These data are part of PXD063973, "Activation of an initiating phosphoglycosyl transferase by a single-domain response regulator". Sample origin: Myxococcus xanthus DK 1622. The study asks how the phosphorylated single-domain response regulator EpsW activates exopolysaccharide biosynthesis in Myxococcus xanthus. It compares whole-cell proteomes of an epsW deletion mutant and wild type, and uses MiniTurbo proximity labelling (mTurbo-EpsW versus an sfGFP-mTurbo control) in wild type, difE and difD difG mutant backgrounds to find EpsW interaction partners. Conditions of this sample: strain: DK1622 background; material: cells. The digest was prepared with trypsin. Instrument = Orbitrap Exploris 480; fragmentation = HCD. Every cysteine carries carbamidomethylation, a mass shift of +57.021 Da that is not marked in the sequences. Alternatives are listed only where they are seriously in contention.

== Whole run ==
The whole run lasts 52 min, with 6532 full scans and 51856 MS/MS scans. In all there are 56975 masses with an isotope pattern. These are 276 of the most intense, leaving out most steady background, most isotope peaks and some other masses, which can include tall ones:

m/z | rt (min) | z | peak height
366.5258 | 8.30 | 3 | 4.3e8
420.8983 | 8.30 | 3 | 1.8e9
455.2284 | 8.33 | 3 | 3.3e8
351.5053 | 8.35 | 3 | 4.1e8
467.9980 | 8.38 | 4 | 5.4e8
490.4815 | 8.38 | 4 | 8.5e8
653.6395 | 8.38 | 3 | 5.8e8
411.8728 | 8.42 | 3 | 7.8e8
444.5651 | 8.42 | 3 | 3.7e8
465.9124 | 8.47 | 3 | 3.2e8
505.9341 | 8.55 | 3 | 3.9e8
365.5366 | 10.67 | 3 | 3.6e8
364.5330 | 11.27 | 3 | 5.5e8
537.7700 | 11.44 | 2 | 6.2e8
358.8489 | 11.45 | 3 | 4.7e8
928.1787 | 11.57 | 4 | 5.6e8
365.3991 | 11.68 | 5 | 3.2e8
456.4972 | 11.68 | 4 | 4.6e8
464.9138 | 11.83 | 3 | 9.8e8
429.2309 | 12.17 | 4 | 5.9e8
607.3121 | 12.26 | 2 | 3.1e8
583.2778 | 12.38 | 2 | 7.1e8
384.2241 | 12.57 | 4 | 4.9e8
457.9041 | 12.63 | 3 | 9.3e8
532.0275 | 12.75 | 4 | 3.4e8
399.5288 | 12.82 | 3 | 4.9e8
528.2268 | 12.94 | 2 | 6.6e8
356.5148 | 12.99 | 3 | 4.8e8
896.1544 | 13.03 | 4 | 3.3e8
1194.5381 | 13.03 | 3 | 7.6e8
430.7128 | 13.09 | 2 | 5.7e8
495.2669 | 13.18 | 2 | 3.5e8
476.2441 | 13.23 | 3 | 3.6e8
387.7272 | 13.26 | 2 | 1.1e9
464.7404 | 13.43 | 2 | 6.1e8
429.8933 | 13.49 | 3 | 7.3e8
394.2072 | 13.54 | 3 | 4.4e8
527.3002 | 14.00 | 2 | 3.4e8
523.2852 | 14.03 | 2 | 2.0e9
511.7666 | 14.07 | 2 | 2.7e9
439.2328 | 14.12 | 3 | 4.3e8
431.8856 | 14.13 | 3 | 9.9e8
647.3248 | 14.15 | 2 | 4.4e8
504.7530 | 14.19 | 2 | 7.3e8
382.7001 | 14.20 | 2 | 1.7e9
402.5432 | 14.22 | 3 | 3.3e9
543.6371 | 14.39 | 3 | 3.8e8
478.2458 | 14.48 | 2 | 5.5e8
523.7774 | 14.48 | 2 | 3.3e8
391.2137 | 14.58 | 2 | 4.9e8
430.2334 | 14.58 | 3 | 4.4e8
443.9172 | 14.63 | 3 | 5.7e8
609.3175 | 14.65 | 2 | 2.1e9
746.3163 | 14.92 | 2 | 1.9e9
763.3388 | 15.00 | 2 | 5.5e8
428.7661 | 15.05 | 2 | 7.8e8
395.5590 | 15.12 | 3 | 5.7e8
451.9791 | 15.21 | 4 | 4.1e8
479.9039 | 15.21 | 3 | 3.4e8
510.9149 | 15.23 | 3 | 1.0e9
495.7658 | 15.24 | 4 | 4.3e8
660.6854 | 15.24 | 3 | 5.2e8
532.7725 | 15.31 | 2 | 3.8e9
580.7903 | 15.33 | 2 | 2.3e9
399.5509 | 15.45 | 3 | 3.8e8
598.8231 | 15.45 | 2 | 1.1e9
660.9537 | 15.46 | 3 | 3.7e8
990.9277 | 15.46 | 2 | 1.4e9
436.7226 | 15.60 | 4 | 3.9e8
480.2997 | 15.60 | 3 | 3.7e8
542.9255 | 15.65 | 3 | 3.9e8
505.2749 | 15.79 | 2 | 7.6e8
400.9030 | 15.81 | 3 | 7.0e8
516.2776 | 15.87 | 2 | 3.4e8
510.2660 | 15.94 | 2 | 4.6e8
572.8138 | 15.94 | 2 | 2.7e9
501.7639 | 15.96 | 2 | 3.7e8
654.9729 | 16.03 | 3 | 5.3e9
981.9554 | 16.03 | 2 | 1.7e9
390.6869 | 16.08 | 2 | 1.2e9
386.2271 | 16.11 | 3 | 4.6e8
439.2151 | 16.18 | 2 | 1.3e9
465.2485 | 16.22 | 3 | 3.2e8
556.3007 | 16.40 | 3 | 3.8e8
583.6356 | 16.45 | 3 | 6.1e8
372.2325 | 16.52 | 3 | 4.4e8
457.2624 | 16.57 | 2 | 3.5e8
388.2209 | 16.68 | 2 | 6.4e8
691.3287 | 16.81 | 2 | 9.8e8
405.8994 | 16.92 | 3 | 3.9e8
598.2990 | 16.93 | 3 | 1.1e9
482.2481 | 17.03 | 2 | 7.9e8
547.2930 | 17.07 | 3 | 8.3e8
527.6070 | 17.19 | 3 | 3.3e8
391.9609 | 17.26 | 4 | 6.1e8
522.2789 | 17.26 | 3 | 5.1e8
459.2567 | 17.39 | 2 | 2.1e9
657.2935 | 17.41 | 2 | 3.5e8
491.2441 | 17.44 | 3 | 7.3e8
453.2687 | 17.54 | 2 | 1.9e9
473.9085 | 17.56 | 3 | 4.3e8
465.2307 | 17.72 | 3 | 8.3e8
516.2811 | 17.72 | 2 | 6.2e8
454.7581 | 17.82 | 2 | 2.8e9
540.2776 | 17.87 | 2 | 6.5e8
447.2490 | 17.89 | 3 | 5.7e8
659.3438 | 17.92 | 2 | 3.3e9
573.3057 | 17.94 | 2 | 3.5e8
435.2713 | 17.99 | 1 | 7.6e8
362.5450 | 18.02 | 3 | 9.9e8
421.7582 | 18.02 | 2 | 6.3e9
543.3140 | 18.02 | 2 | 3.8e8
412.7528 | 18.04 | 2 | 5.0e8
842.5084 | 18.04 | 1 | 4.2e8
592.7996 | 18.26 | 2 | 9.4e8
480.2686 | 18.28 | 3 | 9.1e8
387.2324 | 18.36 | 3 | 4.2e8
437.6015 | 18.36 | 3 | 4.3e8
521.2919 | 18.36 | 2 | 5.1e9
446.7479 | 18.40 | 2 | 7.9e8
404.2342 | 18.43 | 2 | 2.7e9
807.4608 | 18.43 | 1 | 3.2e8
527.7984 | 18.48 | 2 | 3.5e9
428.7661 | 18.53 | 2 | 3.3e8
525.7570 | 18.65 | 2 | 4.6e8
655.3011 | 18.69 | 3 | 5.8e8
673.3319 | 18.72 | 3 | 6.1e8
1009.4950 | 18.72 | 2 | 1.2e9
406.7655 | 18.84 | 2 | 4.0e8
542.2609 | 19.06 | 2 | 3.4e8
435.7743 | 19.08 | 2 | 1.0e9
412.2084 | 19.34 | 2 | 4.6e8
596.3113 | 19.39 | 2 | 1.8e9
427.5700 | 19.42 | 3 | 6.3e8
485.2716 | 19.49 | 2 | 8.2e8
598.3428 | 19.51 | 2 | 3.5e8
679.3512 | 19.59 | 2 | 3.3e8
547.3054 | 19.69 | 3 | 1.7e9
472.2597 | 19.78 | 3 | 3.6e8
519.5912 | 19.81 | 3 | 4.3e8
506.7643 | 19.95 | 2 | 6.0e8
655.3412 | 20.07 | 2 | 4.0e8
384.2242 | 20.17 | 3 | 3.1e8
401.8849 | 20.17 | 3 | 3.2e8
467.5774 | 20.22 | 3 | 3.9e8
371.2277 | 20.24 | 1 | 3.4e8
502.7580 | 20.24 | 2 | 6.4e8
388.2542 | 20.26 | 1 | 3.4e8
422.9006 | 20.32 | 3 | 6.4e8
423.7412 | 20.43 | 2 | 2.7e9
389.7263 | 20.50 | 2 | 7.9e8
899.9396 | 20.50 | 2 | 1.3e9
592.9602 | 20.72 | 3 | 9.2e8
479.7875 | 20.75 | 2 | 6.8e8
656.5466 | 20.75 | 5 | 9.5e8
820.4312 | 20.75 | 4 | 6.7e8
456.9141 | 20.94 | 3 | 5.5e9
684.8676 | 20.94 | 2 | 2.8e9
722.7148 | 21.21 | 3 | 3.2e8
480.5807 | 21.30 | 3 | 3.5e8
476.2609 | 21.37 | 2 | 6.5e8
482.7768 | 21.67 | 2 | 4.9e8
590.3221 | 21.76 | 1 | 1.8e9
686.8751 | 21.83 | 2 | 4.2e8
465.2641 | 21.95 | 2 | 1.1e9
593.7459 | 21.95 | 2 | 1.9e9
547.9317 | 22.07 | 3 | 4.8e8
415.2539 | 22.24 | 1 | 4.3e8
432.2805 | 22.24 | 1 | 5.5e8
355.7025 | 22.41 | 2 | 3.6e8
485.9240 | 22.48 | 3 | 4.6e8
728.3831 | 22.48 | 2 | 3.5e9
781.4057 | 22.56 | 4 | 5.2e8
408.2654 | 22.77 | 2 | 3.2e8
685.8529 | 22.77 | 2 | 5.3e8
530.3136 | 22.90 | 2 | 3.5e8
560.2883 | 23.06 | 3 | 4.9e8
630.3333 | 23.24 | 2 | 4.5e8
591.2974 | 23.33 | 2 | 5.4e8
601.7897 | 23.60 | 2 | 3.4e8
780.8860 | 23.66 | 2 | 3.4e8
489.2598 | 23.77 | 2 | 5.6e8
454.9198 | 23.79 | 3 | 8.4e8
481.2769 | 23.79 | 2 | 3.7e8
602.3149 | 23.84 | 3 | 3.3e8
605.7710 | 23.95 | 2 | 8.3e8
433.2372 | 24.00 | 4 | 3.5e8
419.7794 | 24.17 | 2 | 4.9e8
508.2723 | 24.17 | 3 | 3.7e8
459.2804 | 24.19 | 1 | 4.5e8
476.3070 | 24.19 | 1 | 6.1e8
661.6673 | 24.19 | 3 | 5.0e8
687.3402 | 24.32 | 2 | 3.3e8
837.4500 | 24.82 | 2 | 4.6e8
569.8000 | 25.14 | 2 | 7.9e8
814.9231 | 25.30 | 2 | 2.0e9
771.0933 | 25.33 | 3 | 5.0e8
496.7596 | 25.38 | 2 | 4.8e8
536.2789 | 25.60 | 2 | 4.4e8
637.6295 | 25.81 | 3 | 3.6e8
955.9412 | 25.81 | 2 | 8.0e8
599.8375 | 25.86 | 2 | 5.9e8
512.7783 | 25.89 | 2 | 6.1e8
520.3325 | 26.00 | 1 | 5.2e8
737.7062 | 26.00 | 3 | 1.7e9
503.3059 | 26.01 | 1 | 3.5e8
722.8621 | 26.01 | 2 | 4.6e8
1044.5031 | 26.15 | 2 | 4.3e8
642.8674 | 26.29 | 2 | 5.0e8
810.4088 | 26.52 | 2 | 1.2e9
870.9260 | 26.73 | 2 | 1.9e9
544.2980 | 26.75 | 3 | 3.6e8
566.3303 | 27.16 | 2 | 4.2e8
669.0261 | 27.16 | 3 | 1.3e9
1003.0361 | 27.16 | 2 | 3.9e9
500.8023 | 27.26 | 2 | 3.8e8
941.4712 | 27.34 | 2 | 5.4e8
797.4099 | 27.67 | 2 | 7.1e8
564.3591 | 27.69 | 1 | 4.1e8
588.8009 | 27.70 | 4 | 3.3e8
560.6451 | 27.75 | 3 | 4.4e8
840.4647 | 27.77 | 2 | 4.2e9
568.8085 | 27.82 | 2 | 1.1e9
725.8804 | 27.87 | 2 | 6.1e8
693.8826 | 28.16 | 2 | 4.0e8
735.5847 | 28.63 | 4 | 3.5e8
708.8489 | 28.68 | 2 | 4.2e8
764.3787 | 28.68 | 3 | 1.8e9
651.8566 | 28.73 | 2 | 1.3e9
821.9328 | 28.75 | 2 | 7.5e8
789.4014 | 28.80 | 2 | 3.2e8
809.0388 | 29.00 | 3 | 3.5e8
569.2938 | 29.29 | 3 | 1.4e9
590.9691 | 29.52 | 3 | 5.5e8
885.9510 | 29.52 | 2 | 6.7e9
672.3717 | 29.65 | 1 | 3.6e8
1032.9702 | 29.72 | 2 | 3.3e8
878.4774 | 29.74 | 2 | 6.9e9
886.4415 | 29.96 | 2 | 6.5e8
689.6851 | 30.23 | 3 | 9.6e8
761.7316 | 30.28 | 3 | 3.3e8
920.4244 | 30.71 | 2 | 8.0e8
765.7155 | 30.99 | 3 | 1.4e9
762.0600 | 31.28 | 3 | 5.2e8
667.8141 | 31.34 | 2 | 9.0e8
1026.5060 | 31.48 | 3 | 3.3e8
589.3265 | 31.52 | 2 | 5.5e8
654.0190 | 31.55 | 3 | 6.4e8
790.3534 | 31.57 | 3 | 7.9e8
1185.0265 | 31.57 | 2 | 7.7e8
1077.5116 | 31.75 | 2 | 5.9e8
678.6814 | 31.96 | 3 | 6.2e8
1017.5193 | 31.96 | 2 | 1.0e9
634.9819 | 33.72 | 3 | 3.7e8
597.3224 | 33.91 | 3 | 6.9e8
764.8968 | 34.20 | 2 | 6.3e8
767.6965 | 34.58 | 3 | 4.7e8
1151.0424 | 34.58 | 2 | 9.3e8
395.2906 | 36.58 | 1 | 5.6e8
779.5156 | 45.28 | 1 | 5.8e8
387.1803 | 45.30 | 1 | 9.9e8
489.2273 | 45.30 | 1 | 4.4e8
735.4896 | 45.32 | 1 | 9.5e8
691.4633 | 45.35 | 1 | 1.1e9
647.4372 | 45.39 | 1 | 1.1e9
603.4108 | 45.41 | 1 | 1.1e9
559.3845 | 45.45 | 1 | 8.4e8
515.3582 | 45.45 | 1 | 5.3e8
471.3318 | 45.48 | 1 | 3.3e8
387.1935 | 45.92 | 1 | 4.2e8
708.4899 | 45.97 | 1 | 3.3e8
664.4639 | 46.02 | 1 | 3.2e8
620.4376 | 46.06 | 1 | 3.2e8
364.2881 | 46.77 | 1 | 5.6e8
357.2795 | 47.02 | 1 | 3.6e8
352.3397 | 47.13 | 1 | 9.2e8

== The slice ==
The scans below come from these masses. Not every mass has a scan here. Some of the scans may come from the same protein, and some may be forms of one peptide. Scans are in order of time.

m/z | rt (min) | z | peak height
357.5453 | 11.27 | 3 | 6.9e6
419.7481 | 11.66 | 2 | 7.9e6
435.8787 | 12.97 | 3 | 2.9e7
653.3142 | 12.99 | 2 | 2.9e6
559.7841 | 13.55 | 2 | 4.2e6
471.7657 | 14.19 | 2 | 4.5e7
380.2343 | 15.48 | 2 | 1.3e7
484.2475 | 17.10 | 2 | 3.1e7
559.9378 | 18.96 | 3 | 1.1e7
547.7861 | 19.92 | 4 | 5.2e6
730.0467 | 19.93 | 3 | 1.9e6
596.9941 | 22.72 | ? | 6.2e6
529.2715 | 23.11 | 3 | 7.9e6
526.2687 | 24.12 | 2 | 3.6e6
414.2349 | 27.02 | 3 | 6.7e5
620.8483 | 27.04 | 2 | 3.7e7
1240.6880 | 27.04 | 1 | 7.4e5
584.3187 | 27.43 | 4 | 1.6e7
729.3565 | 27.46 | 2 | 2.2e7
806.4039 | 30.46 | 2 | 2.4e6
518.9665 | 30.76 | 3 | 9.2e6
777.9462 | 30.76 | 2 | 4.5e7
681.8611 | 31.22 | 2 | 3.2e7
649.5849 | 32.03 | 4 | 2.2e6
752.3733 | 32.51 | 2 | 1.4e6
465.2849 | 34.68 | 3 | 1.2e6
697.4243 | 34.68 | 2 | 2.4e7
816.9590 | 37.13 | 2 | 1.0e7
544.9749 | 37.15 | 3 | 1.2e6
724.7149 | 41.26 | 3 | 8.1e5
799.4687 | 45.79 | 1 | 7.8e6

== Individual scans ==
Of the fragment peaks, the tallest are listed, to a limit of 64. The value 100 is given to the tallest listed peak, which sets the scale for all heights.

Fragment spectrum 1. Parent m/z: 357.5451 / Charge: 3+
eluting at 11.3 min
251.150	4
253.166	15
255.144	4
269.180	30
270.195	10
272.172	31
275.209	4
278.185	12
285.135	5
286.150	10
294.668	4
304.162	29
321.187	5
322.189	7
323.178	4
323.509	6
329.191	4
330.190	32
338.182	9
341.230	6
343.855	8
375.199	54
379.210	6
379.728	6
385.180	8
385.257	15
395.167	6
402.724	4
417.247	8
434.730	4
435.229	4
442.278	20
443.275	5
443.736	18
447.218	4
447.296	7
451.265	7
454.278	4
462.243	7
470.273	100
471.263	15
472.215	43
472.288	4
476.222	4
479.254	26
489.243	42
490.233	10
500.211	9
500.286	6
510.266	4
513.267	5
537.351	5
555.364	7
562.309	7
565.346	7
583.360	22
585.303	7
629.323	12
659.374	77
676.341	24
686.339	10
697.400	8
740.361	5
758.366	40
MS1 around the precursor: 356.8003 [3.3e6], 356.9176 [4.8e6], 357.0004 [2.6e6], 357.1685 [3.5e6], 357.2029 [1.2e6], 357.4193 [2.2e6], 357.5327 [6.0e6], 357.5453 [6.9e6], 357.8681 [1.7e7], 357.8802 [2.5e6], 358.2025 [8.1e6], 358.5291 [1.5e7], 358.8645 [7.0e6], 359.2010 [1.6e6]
Fragment ions:
y2 275.209
y6-H2O++ 321.187
y6++ 330.190
y7++ 379.728
y4 447.296
y10++ 500.286
y5 562.309
y6 659.374
Sequence: ALGAVPDTAKK, 0.98
Likely interfering peptide: LRAELNAER (3+, m/z 357.87): b2 270.195, y2 304.162, b3 341.230, y3 375.199, b4 470.273, y4 489.243, b5 583.360, b6 697.400

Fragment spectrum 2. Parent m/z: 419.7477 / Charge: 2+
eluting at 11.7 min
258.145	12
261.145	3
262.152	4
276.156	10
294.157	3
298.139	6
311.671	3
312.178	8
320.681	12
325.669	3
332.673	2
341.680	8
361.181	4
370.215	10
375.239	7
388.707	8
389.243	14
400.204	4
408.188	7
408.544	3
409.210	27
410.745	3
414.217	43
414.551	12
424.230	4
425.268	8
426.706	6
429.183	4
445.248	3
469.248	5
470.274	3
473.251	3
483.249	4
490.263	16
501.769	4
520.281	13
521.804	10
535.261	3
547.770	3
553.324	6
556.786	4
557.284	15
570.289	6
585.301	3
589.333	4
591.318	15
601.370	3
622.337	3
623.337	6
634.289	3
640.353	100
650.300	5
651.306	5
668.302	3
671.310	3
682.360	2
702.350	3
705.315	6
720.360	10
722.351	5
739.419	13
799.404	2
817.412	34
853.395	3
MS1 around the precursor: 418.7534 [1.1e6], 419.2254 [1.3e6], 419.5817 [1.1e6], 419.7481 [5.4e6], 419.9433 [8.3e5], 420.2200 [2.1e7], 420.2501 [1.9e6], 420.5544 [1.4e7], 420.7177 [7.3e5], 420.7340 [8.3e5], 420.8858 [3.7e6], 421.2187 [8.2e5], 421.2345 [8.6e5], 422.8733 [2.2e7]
Fragment ions:
y2 312.178
y5++ 320.681
y6++ 370.215
prec-H2O++ 410.745
y4 553.324
y5-H2O 622.337
y5 640.353
y6 739.419
Sequence: VVSQLHR, 0.98

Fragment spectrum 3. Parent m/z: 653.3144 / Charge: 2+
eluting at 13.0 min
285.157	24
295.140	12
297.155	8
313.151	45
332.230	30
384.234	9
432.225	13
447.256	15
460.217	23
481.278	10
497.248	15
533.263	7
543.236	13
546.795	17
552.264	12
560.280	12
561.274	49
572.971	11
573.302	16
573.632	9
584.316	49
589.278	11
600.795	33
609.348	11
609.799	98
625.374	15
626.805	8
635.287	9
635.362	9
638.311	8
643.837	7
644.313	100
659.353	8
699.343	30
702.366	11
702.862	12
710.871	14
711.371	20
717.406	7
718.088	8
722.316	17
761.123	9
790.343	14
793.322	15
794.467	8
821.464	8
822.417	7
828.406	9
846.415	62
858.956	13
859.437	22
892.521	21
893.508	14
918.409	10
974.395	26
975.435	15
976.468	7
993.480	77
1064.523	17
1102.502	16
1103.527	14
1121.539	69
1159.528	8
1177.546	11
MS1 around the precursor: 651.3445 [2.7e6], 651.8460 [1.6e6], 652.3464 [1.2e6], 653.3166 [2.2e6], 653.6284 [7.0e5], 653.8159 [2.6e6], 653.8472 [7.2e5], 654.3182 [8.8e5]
Fragment ions:
a4 285.157
b4-H2O 295.140
b4 313.151
y3 332.230
a5 432.225
y4 447.256
b5 460.217
y8++ 497.248
b10-NH3++ 543.236
y10-H2O++ 552.264
y10++ 561.274
y5 584.316
b6-H2O 589.278
y11-H2O++ 600.795
y11++ 609.799
int PGAFFD 635.287
prec-H2O++ 644.313
y6 699.343
b7 722.316
y7-H2O 828.406
y7 846.415
b9 974.395
y8 993.480
y9 1064.523
b10 1102.502
y10-H2O 1103.527
y10 1121.539
b11 1159.528
Sequence: SPGAFFDHDKGK, 0.99

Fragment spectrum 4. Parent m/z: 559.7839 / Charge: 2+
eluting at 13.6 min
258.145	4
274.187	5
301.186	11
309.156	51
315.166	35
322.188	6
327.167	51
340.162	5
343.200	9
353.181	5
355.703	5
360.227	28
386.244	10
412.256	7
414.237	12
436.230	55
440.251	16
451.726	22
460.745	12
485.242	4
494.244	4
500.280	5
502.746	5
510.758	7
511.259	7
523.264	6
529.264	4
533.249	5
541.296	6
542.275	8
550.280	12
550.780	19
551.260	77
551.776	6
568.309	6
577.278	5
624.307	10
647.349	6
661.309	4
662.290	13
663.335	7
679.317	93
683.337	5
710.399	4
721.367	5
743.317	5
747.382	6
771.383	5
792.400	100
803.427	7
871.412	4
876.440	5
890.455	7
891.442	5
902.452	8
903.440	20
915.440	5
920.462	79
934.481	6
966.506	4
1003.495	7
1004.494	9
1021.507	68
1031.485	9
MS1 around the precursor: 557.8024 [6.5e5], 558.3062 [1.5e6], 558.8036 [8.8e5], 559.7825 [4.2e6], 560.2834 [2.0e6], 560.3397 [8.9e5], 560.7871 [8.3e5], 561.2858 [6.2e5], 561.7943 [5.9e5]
Fragment ions:
b3-H2O 309.156
y2 322.188
b3 327.167
y5++ 340.162
int TQI 343.200
a4 412.256
y3 436.230
b4 440.251
y8-NH3++ 502.746
y8++ 511.259
y4-H2O 533.249
prec-H2O++ 550.780
y4 551.260
b5 568.309
y5-NH3 662.290
y5 679.317
b6 683.337
y6 792.400
y7-NH3 903.440
y7 920.462
y8-H2O 1003.495
y8-H2O 13C 1004.494
y8 1021.507
Sequence: PTQIQN(deam)NFR, 0.99

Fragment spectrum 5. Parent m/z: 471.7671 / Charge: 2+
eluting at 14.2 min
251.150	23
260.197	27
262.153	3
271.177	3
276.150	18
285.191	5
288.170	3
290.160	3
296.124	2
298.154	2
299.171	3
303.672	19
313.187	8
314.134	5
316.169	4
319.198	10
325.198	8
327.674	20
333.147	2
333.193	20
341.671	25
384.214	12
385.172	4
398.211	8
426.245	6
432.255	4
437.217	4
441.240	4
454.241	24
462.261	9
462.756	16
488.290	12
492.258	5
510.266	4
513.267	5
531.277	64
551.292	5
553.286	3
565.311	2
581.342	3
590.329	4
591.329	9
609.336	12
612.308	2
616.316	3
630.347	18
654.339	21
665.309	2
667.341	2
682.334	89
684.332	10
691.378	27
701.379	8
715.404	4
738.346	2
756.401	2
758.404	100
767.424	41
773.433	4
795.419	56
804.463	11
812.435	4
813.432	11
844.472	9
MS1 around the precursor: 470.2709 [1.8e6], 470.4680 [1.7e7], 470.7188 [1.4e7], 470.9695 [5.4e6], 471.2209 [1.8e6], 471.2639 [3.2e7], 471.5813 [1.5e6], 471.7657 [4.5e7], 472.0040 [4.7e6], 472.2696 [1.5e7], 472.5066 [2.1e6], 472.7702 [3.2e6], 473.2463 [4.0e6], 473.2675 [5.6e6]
Fragment ions:
a4 285.191
int PDT-H2O 296.124
b4 313.187
int PDT 314.134
y3 319.198
int PDTA 385.172
y5-H2O 513.267
y5 531.277
y6 630.347
y7 701.379
y8 758.404
Sequence: ALGAVPDTAK, 0.99

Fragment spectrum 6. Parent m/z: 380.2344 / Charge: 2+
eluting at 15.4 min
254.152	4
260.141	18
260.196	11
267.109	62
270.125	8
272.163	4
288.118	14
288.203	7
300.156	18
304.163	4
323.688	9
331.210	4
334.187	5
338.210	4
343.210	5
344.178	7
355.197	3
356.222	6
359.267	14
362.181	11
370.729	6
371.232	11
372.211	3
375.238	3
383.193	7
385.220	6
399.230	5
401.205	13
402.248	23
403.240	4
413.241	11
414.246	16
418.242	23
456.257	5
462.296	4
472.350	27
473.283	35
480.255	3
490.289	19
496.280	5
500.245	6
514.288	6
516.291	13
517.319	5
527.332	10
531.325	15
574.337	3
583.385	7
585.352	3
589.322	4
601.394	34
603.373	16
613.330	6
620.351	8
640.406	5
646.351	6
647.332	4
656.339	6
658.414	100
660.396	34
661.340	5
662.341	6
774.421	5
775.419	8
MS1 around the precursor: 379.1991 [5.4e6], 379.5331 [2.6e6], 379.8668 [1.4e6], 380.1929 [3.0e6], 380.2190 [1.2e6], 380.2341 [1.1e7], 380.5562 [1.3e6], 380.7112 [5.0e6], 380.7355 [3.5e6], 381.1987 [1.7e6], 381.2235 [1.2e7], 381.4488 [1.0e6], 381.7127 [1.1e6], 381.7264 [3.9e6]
Fragment ions:
b3 288.118
int GEL 300.156
y3 359.267
prec-H2O++ 371.232
b4-H2O 383.193
b4 401.205
int GELI 413.241
y4 472.350
b5-H2O 496.280
b5 514.288
y5-H2O 583.385
y5 601.394
y6-H2O 640.406
y6 658.414
Sequence: TGELIVK, 0.80

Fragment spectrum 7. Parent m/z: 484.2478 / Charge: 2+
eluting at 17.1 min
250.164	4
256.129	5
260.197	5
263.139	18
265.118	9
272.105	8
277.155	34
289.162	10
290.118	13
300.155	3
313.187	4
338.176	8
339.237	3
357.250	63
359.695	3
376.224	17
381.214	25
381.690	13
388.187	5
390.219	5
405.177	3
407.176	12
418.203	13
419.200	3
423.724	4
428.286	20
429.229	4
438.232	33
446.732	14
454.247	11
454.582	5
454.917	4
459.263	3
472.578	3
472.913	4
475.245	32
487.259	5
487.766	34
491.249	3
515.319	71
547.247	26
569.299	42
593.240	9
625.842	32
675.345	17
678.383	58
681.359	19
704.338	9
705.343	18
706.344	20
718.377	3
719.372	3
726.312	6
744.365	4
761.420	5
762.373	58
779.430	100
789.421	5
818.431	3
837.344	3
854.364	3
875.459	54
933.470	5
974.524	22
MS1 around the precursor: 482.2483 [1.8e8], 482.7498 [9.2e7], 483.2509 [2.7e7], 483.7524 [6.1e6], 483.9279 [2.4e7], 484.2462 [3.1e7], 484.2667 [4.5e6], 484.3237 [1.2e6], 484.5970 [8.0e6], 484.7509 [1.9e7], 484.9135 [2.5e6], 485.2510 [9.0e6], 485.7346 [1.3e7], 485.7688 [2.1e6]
Fragment ions:
int SAP 256.129
y2 260.197
int TY 265.118
b3-H2O 272.105
b3 290.118
y3-H2O 339.237
y3 357.250
y7-H2O++ 381.214
y7++ 390.219
y4 428.286
y8-H2O++ 446.732
prec-H2O++ 475.245
y5 515.319
b6-H2O 593.240
y6 678.383
y7-H2O 761.420
y7 779.430
Sequence: GMTYSAPIK, 0.99
Likely interfering peptide: AQIYVLSKEEGGR (3+, m/z 483.93): y3 289.162, b3 313.187, y4 418.203, y5 547.247, y6 675.345, y7 762.373, y8 875.459, y9 974.524

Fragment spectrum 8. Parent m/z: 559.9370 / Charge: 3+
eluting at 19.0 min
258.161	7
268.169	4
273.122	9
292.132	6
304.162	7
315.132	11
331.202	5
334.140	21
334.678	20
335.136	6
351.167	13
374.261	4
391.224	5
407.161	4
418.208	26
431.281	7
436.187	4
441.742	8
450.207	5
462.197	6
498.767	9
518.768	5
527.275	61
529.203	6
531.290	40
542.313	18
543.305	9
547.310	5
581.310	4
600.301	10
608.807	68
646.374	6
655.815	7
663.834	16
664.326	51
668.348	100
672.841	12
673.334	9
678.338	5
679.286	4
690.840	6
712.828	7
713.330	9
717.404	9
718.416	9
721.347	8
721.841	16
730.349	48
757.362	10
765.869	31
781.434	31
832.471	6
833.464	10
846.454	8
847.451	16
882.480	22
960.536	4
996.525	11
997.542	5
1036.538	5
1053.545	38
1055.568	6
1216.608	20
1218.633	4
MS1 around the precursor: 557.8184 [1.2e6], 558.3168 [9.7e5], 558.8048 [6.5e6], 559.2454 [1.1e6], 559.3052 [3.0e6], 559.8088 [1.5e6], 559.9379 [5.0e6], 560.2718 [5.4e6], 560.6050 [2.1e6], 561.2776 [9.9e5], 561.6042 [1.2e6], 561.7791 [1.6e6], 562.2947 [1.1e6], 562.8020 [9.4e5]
Fragment ions: none made
Sequence: no peptide assigned

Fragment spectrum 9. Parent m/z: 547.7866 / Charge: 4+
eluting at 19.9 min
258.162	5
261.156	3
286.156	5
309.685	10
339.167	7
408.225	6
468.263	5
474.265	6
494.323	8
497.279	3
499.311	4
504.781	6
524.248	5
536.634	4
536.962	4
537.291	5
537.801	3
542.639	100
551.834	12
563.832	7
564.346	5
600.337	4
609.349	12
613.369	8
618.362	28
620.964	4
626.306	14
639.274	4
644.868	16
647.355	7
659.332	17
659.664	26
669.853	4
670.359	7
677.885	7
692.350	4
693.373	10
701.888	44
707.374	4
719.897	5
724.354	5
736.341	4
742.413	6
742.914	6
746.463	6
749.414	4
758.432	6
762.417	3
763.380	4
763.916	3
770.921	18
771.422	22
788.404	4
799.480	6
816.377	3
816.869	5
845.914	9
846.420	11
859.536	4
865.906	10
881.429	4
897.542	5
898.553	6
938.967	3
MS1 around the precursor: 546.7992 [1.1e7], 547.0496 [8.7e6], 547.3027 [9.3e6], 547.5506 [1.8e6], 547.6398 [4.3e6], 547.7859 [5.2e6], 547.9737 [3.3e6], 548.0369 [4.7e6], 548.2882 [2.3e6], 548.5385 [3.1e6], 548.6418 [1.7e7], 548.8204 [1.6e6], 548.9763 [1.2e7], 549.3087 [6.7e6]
Fragment ions:
y10++ 537.801
y5-NH3 613.369
y16+++ 626.306
y17+++ 659.332
y17+++ 13C 659.664
y18+++ 692.350
y13++ 724.354
y14++ 788.404
y15++ 845.914
y15++ 13C 846.420
y16++ 938.967
Sequence: LVVWDKDEETGAQSIRDVK, 0.90
Likely interfering peptide: QINADDKLKPIFGGK (3+, m/z 548.64): y3 261.156, y4 408.225, y6 618.362, y8 859.536

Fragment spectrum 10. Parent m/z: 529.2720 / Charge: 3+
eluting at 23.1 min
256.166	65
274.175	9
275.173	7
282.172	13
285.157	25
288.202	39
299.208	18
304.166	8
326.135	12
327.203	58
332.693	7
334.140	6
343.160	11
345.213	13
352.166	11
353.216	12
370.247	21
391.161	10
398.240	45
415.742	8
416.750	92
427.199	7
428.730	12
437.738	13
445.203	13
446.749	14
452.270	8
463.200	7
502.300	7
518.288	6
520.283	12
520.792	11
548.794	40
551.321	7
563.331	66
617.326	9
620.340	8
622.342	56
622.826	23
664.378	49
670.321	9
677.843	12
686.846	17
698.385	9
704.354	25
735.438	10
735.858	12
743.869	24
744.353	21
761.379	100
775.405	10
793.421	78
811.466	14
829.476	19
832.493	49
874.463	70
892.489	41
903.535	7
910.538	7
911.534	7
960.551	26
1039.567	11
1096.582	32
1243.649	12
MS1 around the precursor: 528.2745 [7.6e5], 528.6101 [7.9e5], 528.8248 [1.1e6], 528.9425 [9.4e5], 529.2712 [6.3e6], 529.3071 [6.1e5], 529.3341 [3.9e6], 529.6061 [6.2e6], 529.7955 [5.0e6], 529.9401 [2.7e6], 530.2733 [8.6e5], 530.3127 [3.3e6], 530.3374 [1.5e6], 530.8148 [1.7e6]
Fragment ions:
y4++ 282.172
int GFV 304.166
b3-NH3 326.135
y5++ 332.693
int EFG 334.140
b3 343.160
int FGF 352.166
int NEF 391.161
y7++ 446.749
y8++ 520.283
y9++ 548.794
y4 563.331
y5 664.378
y11-H2O++ 677.843
y11++ 686.846
y12++ 743.869
y6-H2O 775.405
y6 793.421
y7 892.489
y8 1039.567
y9 1096.582
y10 1243.649
Sequence: VNEFGFVETPYRK, 0.99
Likely interfering peptide: ALLGSDVDIR (2+, m/z 529.80): y2 288.202, y4 502.300, y5 617.326, y6 704.354, y7 761.379, y8 874.463

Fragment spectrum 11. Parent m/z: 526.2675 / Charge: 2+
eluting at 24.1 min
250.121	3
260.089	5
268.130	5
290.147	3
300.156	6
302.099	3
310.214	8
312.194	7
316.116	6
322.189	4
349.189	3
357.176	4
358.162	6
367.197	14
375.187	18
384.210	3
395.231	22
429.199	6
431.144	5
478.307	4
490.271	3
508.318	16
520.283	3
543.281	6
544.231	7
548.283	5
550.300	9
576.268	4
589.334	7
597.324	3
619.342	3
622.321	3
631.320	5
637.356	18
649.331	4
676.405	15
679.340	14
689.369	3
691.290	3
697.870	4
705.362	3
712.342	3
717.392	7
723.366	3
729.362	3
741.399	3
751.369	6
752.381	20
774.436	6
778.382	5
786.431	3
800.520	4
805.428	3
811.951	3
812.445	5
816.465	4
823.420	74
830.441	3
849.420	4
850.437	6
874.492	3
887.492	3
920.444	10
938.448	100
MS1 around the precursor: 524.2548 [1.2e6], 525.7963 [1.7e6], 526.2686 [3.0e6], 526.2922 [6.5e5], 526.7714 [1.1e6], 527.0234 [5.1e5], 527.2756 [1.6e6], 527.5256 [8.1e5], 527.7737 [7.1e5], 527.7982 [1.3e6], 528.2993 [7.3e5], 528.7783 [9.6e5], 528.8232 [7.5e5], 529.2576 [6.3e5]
Fragment ions:
b3 300.156
int DAD 302.099
int ADE 316.116
int DEL 358.162
y3 395.231
int ADEL 429.199
int DADE 431.144
y4 508.318
b5 544.231
y5-H2O 619.342
y5 637.356
y6 752.381
y7 823.420
y8-H2O 920.444
y8 938.448
Sequence: IDADELFTK, 0.99

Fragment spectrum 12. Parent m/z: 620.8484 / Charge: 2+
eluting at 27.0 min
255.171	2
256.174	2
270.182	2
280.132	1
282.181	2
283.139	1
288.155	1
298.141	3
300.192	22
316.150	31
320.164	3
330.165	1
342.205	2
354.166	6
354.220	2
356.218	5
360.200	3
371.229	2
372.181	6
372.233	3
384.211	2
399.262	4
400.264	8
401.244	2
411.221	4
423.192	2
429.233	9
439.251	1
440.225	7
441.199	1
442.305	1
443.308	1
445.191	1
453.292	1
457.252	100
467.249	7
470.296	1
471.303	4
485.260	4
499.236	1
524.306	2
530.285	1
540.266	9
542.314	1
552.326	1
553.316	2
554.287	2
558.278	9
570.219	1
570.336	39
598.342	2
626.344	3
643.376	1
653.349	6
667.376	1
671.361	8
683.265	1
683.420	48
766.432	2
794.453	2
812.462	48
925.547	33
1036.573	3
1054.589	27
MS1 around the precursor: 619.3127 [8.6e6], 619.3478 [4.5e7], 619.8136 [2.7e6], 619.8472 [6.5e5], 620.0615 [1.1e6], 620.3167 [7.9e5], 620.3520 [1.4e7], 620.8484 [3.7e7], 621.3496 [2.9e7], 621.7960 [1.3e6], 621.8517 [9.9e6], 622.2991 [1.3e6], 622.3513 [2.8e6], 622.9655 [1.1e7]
Fragment ions:
int PGQ 283.139
a3 288.155
b3-H2O 298.141
b3 316.150
int VEL 342.205
int LEL 356.218
y3 360.200
b4-H2O 411.221
b4 429.233
y4-NH3 440.225
y4 457.252
int ELEL 485.260
a5 530.285
b5-H2O 540.266
b5 558.278
y5 570.336
b6-H2O 653.349
b6 671.361
y6 683.420
b7-H2O 766.432
y7-H2O 794.453
y7 812.462
y8 925.547
y9-H2O 1036.573
y9 1054.589
Sequence: SVELELLPGQR, 0.99

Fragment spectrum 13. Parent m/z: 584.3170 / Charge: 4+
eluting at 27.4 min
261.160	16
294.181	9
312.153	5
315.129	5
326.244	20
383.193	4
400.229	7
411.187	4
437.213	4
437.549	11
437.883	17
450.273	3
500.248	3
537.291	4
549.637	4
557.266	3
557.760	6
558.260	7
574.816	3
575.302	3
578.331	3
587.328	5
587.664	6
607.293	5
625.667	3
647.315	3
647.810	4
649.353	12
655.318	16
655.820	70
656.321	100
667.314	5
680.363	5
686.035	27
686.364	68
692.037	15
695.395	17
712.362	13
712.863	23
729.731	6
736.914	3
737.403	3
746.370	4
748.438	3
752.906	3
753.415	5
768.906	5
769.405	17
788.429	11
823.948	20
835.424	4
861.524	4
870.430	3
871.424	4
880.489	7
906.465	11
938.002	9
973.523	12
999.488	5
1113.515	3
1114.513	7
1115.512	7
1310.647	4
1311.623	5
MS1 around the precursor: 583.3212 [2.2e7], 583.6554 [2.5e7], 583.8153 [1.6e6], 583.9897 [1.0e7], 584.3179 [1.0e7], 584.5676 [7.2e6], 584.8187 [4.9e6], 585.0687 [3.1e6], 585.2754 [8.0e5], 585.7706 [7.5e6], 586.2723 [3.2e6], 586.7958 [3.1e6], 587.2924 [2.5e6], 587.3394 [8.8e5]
Fragment ions:
b2 261.160
y2 294.181
int QAD 315.129
int DKR 400.229
y4 450.273
b10++ 537.291
y15+++ 549.637
b5-H2O 557.266
b5-NH3 558.260
y5 578.331
y16+++ 587.328
y16+++ 13C 587.664
y17+++ 625.667
y18+++ 649.353
y19+++ 692.037
y12++ 695.395
y20+++ 729.731
y7 748.438
y13++ 752.906
y14++ 788.429
y15++ 823.948
y8 861.524
y16++ 880.489
y17++ 938.002
y18++ 973.523
Sequence: FLQADIAADKREDLGLQGVFK, 0.99

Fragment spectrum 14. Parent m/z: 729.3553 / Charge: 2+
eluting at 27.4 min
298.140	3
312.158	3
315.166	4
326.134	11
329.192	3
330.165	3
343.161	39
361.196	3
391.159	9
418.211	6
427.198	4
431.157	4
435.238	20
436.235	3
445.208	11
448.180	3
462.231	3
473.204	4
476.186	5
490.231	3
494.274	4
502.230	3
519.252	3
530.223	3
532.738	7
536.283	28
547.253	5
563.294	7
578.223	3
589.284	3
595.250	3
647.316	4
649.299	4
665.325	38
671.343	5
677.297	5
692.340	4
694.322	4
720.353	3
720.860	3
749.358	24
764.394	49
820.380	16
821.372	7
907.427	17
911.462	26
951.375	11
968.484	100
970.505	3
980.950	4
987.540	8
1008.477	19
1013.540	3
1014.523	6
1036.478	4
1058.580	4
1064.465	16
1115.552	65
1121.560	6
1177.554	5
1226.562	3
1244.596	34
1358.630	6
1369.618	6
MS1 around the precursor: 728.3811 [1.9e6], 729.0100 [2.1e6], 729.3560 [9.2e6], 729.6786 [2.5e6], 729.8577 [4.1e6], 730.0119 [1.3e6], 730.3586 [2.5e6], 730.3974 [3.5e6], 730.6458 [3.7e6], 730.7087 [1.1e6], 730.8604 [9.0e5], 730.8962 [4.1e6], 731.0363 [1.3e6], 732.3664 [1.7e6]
Relative to scan 10, this peptide measures about 128.10 Da lighter. Recurring here: scan 10's b3. Shifted by that mass: scan 10's y4 to 435.238 (y3 here), y5 to 536.283 (y4 here), y6 to 665.325 (y5 here), y7 to 764.394 (y6 here), y8 to 911.462 (y7 here).
Fragment ions:
int VET-H2O 312.158
a3 315.166
b3-NH3 326.134
int VET 330.165
b3 343.161
int NEF 391.159
y3-NH3 418.211
y3 435.238
int NEFG 448.180
b4-NH3 473.204
b4 490.231
y4-NH3 519.252
b5-NH3 530.223
y4 536.283
b5 547.253
y5-H2O 647.316
y5 665.325
b6-NH3 677.297
b6 694.322
prec-H2O++ 720.353
prec-H2O++ 13C 720.860
y6 764.394
y7 911.462
y8 968.484
y9 1115.552
y10 1244.596
y11 1358.630
Sequence: VNEFGFVETPYR, 0.99

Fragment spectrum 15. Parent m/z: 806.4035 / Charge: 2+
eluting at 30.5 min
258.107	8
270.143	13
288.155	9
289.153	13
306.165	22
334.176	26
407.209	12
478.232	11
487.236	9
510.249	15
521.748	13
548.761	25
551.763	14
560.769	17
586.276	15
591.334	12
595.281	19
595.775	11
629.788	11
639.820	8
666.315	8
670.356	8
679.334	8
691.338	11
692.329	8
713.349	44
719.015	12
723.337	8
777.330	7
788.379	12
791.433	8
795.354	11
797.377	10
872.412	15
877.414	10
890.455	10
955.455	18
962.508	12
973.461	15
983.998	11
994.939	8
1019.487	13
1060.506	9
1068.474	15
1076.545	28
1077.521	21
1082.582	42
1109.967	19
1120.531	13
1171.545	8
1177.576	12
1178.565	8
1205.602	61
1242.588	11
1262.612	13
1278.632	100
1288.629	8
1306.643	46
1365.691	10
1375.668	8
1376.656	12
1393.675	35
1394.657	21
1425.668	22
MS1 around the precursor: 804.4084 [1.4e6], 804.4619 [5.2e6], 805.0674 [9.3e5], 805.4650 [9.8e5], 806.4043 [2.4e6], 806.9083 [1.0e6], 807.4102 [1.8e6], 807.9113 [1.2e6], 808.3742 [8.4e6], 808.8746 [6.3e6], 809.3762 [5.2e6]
Fragment ions:
y3-H2O 288.155
y3 306.165
b3 334.176
y4 407.209
y11++ 639.820
y12++ 713.349
y7 797.377
b8 962.508
b9 1076.545
b10 1205.602
y11 1278.632
b11-H2O 1288.629
b11 1306.643
b12-H2O 1375.668
b12-NH3 1376.656
b12 1393.675
Sequence: SVFPIRDFNETSSL, 0.99

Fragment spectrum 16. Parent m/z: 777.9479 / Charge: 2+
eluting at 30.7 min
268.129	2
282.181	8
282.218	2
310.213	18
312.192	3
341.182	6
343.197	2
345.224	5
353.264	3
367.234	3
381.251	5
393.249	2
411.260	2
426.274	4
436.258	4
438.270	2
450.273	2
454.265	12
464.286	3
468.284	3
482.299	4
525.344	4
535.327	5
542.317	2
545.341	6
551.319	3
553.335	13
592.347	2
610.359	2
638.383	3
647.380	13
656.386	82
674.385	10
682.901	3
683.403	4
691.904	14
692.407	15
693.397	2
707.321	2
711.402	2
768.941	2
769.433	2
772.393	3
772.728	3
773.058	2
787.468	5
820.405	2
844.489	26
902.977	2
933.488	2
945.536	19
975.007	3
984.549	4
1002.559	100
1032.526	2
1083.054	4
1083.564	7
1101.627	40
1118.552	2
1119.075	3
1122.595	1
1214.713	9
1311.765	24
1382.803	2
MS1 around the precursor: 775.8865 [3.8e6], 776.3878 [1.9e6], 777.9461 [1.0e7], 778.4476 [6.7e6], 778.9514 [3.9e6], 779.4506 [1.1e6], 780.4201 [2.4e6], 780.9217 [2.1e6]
Fragment ions:
int APL 282.181
int PLV 310.213
b4 341.182
y3 345.224
int PLVG 367.234
int APLV 381.251
a5 426.274
b5-H2O 436.258
b5 454.265
int PLVGT 468.284
a6 525.344
b6-H2O 535.327
y11-H2O++ 542.317
y5 545.341
y11++ 551.319
b6 553.335
b7-H2O 592.347
b7 610.359
y13-H2O++ 647.380
y13++ 656.386
y6 674.385
y14-H2O++ 682.901
y14-H2O++ 13C 683.403
y14++ 691.904
y14++ 13C 692.407
b8-H2O 693.397
b8 711.402
prec-H2O++ 768.941
prec-NH3++ 769.433
y7 787.468
y8 844.489
y9 945.536
y10-H2O 984.549
y10 1002.559
y11 1101.627
y12 1214.713
y13 1311.765
y14 1382.803
Sequence: TAAPLVGTGIESIVAR, 0.99

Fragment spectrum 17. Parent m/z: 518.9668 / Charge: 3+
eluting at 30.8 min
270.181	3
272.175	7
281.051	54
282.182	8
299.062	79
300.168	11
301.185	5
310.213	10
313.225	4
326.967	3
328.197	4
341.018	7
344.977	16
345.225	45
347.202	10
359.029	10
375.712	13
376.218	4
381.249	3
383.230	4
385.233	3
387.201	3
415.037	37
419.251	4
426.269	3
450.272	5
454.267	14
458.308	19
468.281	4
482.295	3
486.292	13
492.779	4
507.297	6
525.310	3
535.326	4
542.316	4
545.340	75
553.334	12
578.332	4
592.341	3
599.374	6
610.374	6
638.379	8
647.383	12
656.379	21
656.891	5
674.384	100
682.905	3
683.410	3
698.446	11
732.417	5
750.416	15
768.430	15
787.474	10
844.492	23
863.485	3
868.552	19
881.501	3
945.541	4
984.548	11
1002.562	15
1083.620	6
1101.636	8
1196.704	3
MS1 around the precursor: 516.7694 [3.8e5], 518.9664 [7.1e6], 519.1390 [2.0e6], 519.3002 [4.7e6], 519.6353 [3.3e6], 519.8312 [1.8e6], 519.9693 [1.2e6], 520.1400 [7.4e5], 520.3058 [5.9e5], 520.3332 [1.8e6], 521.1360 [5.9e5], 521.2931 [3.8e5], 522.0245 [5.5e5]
Same neutral mass as scan 16, at another charge and at about the same time. Shared peaks include scan 16's y5, y6, y7, y8, y9, y10, y11 and y13++.
Fragment ions:
int LVG 270.181
int APL 282.182
int PLV 310.213
y3-NH3 328.197
y3 345.225
int APLV 381.249
y7-H2O++ 385.233
a5 426.269
b5 454.267
y4 458.308
int PLVGT 468.281
y10-H2O++ 492.779
b6-H2O 535.326
y11-H2O++ 542.316
y5 545.340
b6 553.334
b7-H2O 592.341
y13-H2O++ 647.383
y13++ 656.379
y6 674.384
y14-H2O++ 682.905
y14-H2O++ 13C 683.410
b9-H2O 750.416
b9 768.430
y7 787.474
y8 844.492
b10-H2O 863.485
b10 881.501
y9 945.541
y10-H2O 984.548
y10 1002.562
y11-H2O 1083.620
y11 1101.636
y12-H2O 1196.704
Sequence: TAAPLVGTGIESIVAR, 0.99

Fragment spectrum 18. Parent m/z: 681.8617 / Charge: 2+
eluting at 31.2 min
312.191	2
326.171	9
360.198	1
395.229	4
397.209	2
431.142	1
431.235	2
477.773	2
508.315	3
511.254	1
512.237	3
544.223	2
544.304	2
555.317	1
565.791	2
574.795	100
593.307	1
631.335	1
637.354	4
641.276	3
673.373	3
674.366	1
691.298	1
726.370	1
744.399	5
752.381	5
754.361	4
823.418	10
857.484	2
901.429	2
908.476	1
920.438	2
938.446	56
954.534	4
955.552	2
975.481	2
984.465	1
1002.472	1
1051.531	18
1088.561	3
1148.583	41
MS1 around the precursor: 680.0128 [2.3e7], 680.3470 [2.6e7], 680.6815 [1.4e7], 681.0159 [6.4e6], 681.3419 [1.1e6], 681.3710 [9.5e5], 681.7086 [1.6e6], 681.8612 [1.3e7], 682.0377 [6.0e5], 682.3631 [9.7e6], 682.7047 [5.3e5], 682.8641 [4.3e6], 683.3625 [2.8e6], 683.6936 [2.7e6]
Compared with scan 11, this peptide measures about 311.19 Da heavier. Shared peaks include scan 11's y3, y4, y5, y6, y7 and y8.
Fragment ions:
b3 312.191
int PID 326.171
y3 395.229
int PIDA 397.209
int DADE 431.142
y4 508.315
int PIDAD 512.237
y10-H2O++ 565.791
y10++ 574.795
y11++ 631.335
y5 637.354
int PIDADE 641.276
b7 726.370
y6 752.381
y7 823.418
y8-H2O 920.438
y8 938.446
y9 1051.531
y10 1148.583
Sequence: TLPIDADELFTK, 0.99

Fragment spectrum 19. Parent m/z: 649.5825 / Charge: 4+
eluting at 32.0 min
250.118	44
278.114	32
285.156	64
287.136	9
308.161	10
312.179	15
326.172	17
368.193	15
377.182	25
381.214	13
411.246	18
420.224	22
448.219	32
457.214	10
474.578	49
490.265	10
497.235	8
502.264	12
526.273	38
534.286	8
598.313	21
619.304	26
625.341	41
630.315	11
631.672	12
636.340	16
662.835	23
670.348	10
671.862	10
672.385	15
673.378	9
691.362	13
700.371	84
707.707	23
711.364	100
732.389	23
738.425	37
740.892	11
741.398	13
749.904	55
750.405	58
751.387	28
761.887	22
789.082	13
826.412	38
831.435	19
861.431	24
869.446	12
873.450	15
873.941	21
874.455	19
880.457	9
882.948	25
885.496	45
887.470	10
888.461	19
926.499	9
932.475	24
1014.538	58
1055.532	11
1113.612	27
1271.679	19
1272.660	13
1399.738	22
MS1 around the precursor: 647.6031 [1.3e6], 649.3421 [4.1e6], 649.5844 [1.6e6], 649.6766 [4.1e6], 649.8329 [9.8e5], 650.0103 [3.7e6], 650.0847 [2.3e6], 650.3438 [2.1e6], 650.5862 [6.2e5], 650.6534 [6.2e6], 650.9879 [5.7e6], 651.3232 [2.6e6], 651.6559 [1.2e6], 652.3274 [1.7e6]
Fragment ions:
b3-H2O 326.172
b4-H2O 457.214
y11+++ 474.578
y8++ 534.286
y9++ 598.313
y15+++ 631.672
b11++ 636.340
y10++ 662.835
y17+++ 707.707
y11++ 711.364
y18+++ 751.387
y12++ 761.887
y19+++ 789.082
y13++ 826.412
b7 831.435
y14-H2O++ 873.941
y14-NH3++ 874.455
y14++ 882.948
b8-H2O 926.499
b9-H2O 1055.532
b11 1271.679
Sequence: ETLMLDKLETPEQSIMEIYRR, 0.99

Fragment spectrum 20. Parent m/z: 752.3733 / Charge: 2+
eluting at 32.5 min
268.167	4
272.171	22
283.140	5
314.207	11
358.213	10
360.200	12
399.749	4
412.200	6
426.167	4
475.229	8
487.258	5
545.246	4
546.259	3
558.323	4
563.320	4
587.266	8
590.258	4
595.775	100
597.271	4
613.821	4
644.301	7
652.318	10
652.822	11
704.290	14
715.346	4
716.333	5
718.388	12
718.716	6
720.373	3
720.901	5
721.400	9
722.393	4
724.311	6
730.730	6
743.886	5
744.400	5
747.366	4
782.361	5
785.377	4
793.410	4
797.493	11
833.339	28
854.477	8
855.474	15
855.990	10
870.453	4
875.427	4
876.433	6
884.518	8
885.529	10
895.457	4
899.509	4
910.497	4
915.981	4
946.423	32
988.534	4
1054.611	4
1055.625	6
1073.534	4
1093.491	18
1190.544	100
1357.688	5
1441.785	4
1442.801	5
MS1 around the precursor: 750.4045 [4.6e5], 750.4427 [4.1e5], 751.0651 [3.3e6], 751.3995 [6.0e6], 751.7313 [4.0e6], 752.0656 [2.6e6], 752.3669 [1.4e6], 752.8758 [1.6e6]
Fragment ions:
b3 314.207
int IPF 358.213
y3 360.200
y4 475.229
int PFLE 487.258
y10-NH3++ 587.266
y5 590.258
y10++ 595.775
y11++ 652.318
y11++ 13C 652.822
y6 704.290
y7 833.339
y8 946.423
y9 1093.491
y10 1190.544
Sequence: SLIPFLENDDANR, 0.99

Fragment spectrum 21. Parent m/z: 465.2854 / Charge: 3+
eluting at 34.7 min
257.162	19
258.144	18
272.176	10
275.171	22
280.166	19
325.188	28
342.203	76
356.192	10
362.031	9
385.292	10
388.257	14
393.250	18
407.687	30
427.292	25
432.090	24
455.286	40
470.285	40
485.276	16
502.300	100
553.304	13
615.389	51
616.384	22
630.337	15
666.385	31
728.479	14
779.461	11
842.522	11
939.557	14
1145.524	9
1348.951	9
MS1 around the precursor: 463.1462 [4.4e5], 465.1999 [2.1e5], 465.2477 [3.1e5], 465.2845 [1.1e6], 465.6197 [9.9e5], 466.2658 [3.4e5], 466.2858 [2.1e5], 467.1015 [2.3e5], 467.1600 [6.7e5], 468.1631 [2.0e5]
Fragment ions:
y2-H2O 257.162
y2-NH3 258.144
y2 275.171
int IPN 325.188
b3 342.203
int NIQ 356.192
y3 388.257
a4 427.292
b4 455.286
y8++ 470.285
y4-NH3 485.276
y4 502.300
y5 615.389
b6 666.385
y6 728.479
b7 779.461
y7 842.522
y8 939.557
Sequence: IIDIPNLINIQK, 0.99

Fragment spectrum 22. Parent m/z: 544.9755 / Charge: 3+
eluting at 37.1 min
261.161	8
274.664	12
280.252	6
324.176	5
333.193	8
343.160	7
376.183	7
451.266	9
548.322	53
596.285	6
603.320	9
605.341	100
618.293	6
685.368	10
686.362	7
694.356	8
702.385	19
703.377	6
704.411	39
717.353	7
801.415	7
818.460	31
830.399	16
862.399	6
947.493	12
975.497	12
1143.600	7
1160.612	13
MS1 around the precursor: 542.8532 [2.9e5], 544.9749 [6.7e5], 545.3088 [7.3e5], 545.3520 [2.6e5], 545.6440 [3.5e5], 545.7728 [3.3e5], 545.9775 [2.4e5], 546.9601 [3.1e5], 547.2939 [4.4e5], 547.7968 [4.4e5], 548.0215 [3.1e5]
Fragment ions:
int LF 261.161
y4++ 274.664
int IDN 343.160
y3 451.266
y4 548.322
y5 605.341
b6 702.385
y6 704.411
y7 818.460
y10 1160.612
Sequence: VLFIDNLNVGPYLR, 0.99

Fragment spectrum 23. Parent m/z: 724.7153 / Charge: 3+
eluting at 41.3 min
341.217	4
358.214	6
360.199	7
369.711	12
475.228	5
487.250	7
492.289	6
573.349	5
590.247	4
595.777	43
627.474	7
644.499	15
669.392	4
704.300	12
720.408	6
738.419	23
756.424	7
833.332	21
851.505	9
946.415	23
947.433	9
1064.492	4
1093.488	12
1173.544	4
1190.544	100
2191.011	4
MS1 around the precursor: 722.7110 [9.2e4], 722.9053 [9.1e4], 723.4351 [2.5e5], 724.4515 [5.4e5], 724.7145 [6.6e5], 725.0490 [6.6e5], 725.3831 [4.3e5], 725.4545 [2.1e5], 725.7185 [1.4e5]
Compared with scan 20, the neutral mass is about 668.39 Da heavier. Recurring here: scan 20's y4, y5, y6, y7, y8, y9, y10 and y10++.
Fragment ions:
b3 341.217
int IPF 358.214
y3 360.199
y4 475.228
y5 590.247
y10++ 595.777
b7 669.392
y6 704.300
b8-H2O 738.419
b8 756.424
y7 833.332
b9-H2O 851.505
y8 946.415
y9 1093.488
y10 1190.544
Sequence: QLVSVAASLIPFLENDDANR, 0.99

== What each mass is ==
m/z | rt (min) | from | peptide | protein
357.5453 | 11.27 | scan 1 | ALGAVPDTAKK | rpoB
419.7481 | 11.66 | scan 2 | VVSQLHR | rpoB
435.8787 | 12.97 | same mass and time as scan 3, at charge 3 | SPGAFFDHDKGK | rpoB
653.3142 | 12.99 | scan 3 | SPGAFFDHDKGK | rpoB
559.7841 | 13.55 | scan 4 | PTQIQN(deam)NFR | rpoB
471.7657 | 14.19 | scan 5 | ALGAVPDTAK | rpoB
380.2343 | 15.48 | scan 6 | TGELIVK (uncertain) | rpoB, if the peptide is right
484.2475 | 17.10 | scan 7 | GMTYSAPIK | rpoB
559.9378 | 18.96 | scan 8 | unknown | -
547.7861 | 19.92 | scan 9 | LVVWDKDEETGAQSIRDVK | rpoB
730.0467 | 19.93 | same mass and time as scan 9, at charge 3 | LVVWDKDEETGAQSIRDVK | rpoB
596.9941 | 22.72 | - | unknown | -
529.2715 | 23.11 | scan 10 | VNEFGFVETPYRK | rpoB
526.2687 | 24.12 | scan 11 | IDADELFTK | rpoB
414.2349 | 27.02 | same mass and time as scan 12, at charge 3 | SVELELLPGQR | rpoB
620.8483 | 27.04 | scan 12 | SVELELLPGQR | rpoB
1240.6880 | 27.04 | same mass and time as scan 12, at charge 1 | SVELELLPGQR | rpoB
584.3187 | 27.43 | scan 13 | FLQADIAADKREDLGLQGVFK | rpoB
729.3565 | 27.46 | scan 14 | VNEFGFVETPYR | rpoB
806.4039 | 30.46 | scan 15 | SVFPIRDFNETSSL | rpoB
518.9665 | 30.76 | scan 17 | TAAPLVGTGIESIVAR | rpoB
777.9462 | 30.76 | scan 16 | TAAPLVGTGIESIVAR | rpoB
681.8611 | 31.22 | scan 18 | TLPIDADELFTK | rpoB
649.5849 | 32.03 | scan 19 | ETLMLDKLETPEQSIMEIYRR | rpoB
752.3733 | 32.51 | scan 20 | SLIPFLENDDANR | rpoB
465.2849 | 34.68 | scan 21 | IIDIPNLINIQK | rpoB
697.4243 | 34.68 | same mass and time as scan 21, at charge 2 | IIDIPNLINIQK | rpoB
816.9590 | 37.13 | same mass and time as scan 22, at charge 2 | VLFIDNLNVGPYLR | rpoB
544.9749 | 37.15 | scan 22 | VLFIDNLNVGPYLR | rpoB
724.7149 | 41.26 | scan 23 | QLVSVAASLIPFLENDDANR | rpoB
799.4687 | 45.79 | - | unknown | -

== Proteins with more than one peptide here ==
- Scans 1, 2, 3, 4, 5, 7, 9, 10, 11, 12, 13, 14, 15, 16, 17, 18, 19, 20, 21, 22 and 23: 20 peptides of DNA-directed RNA polymerase subunit beta (rpoB, Q1D7U3). These scans cover residues 2-10, 21-32, 38-72, 93-101, 106-124, 151-169, 218-228, 261-271, 306-317, 357-391, 603-615, 681-700 and 717-732 of its 1408 residues. Scan 6 may belong here too.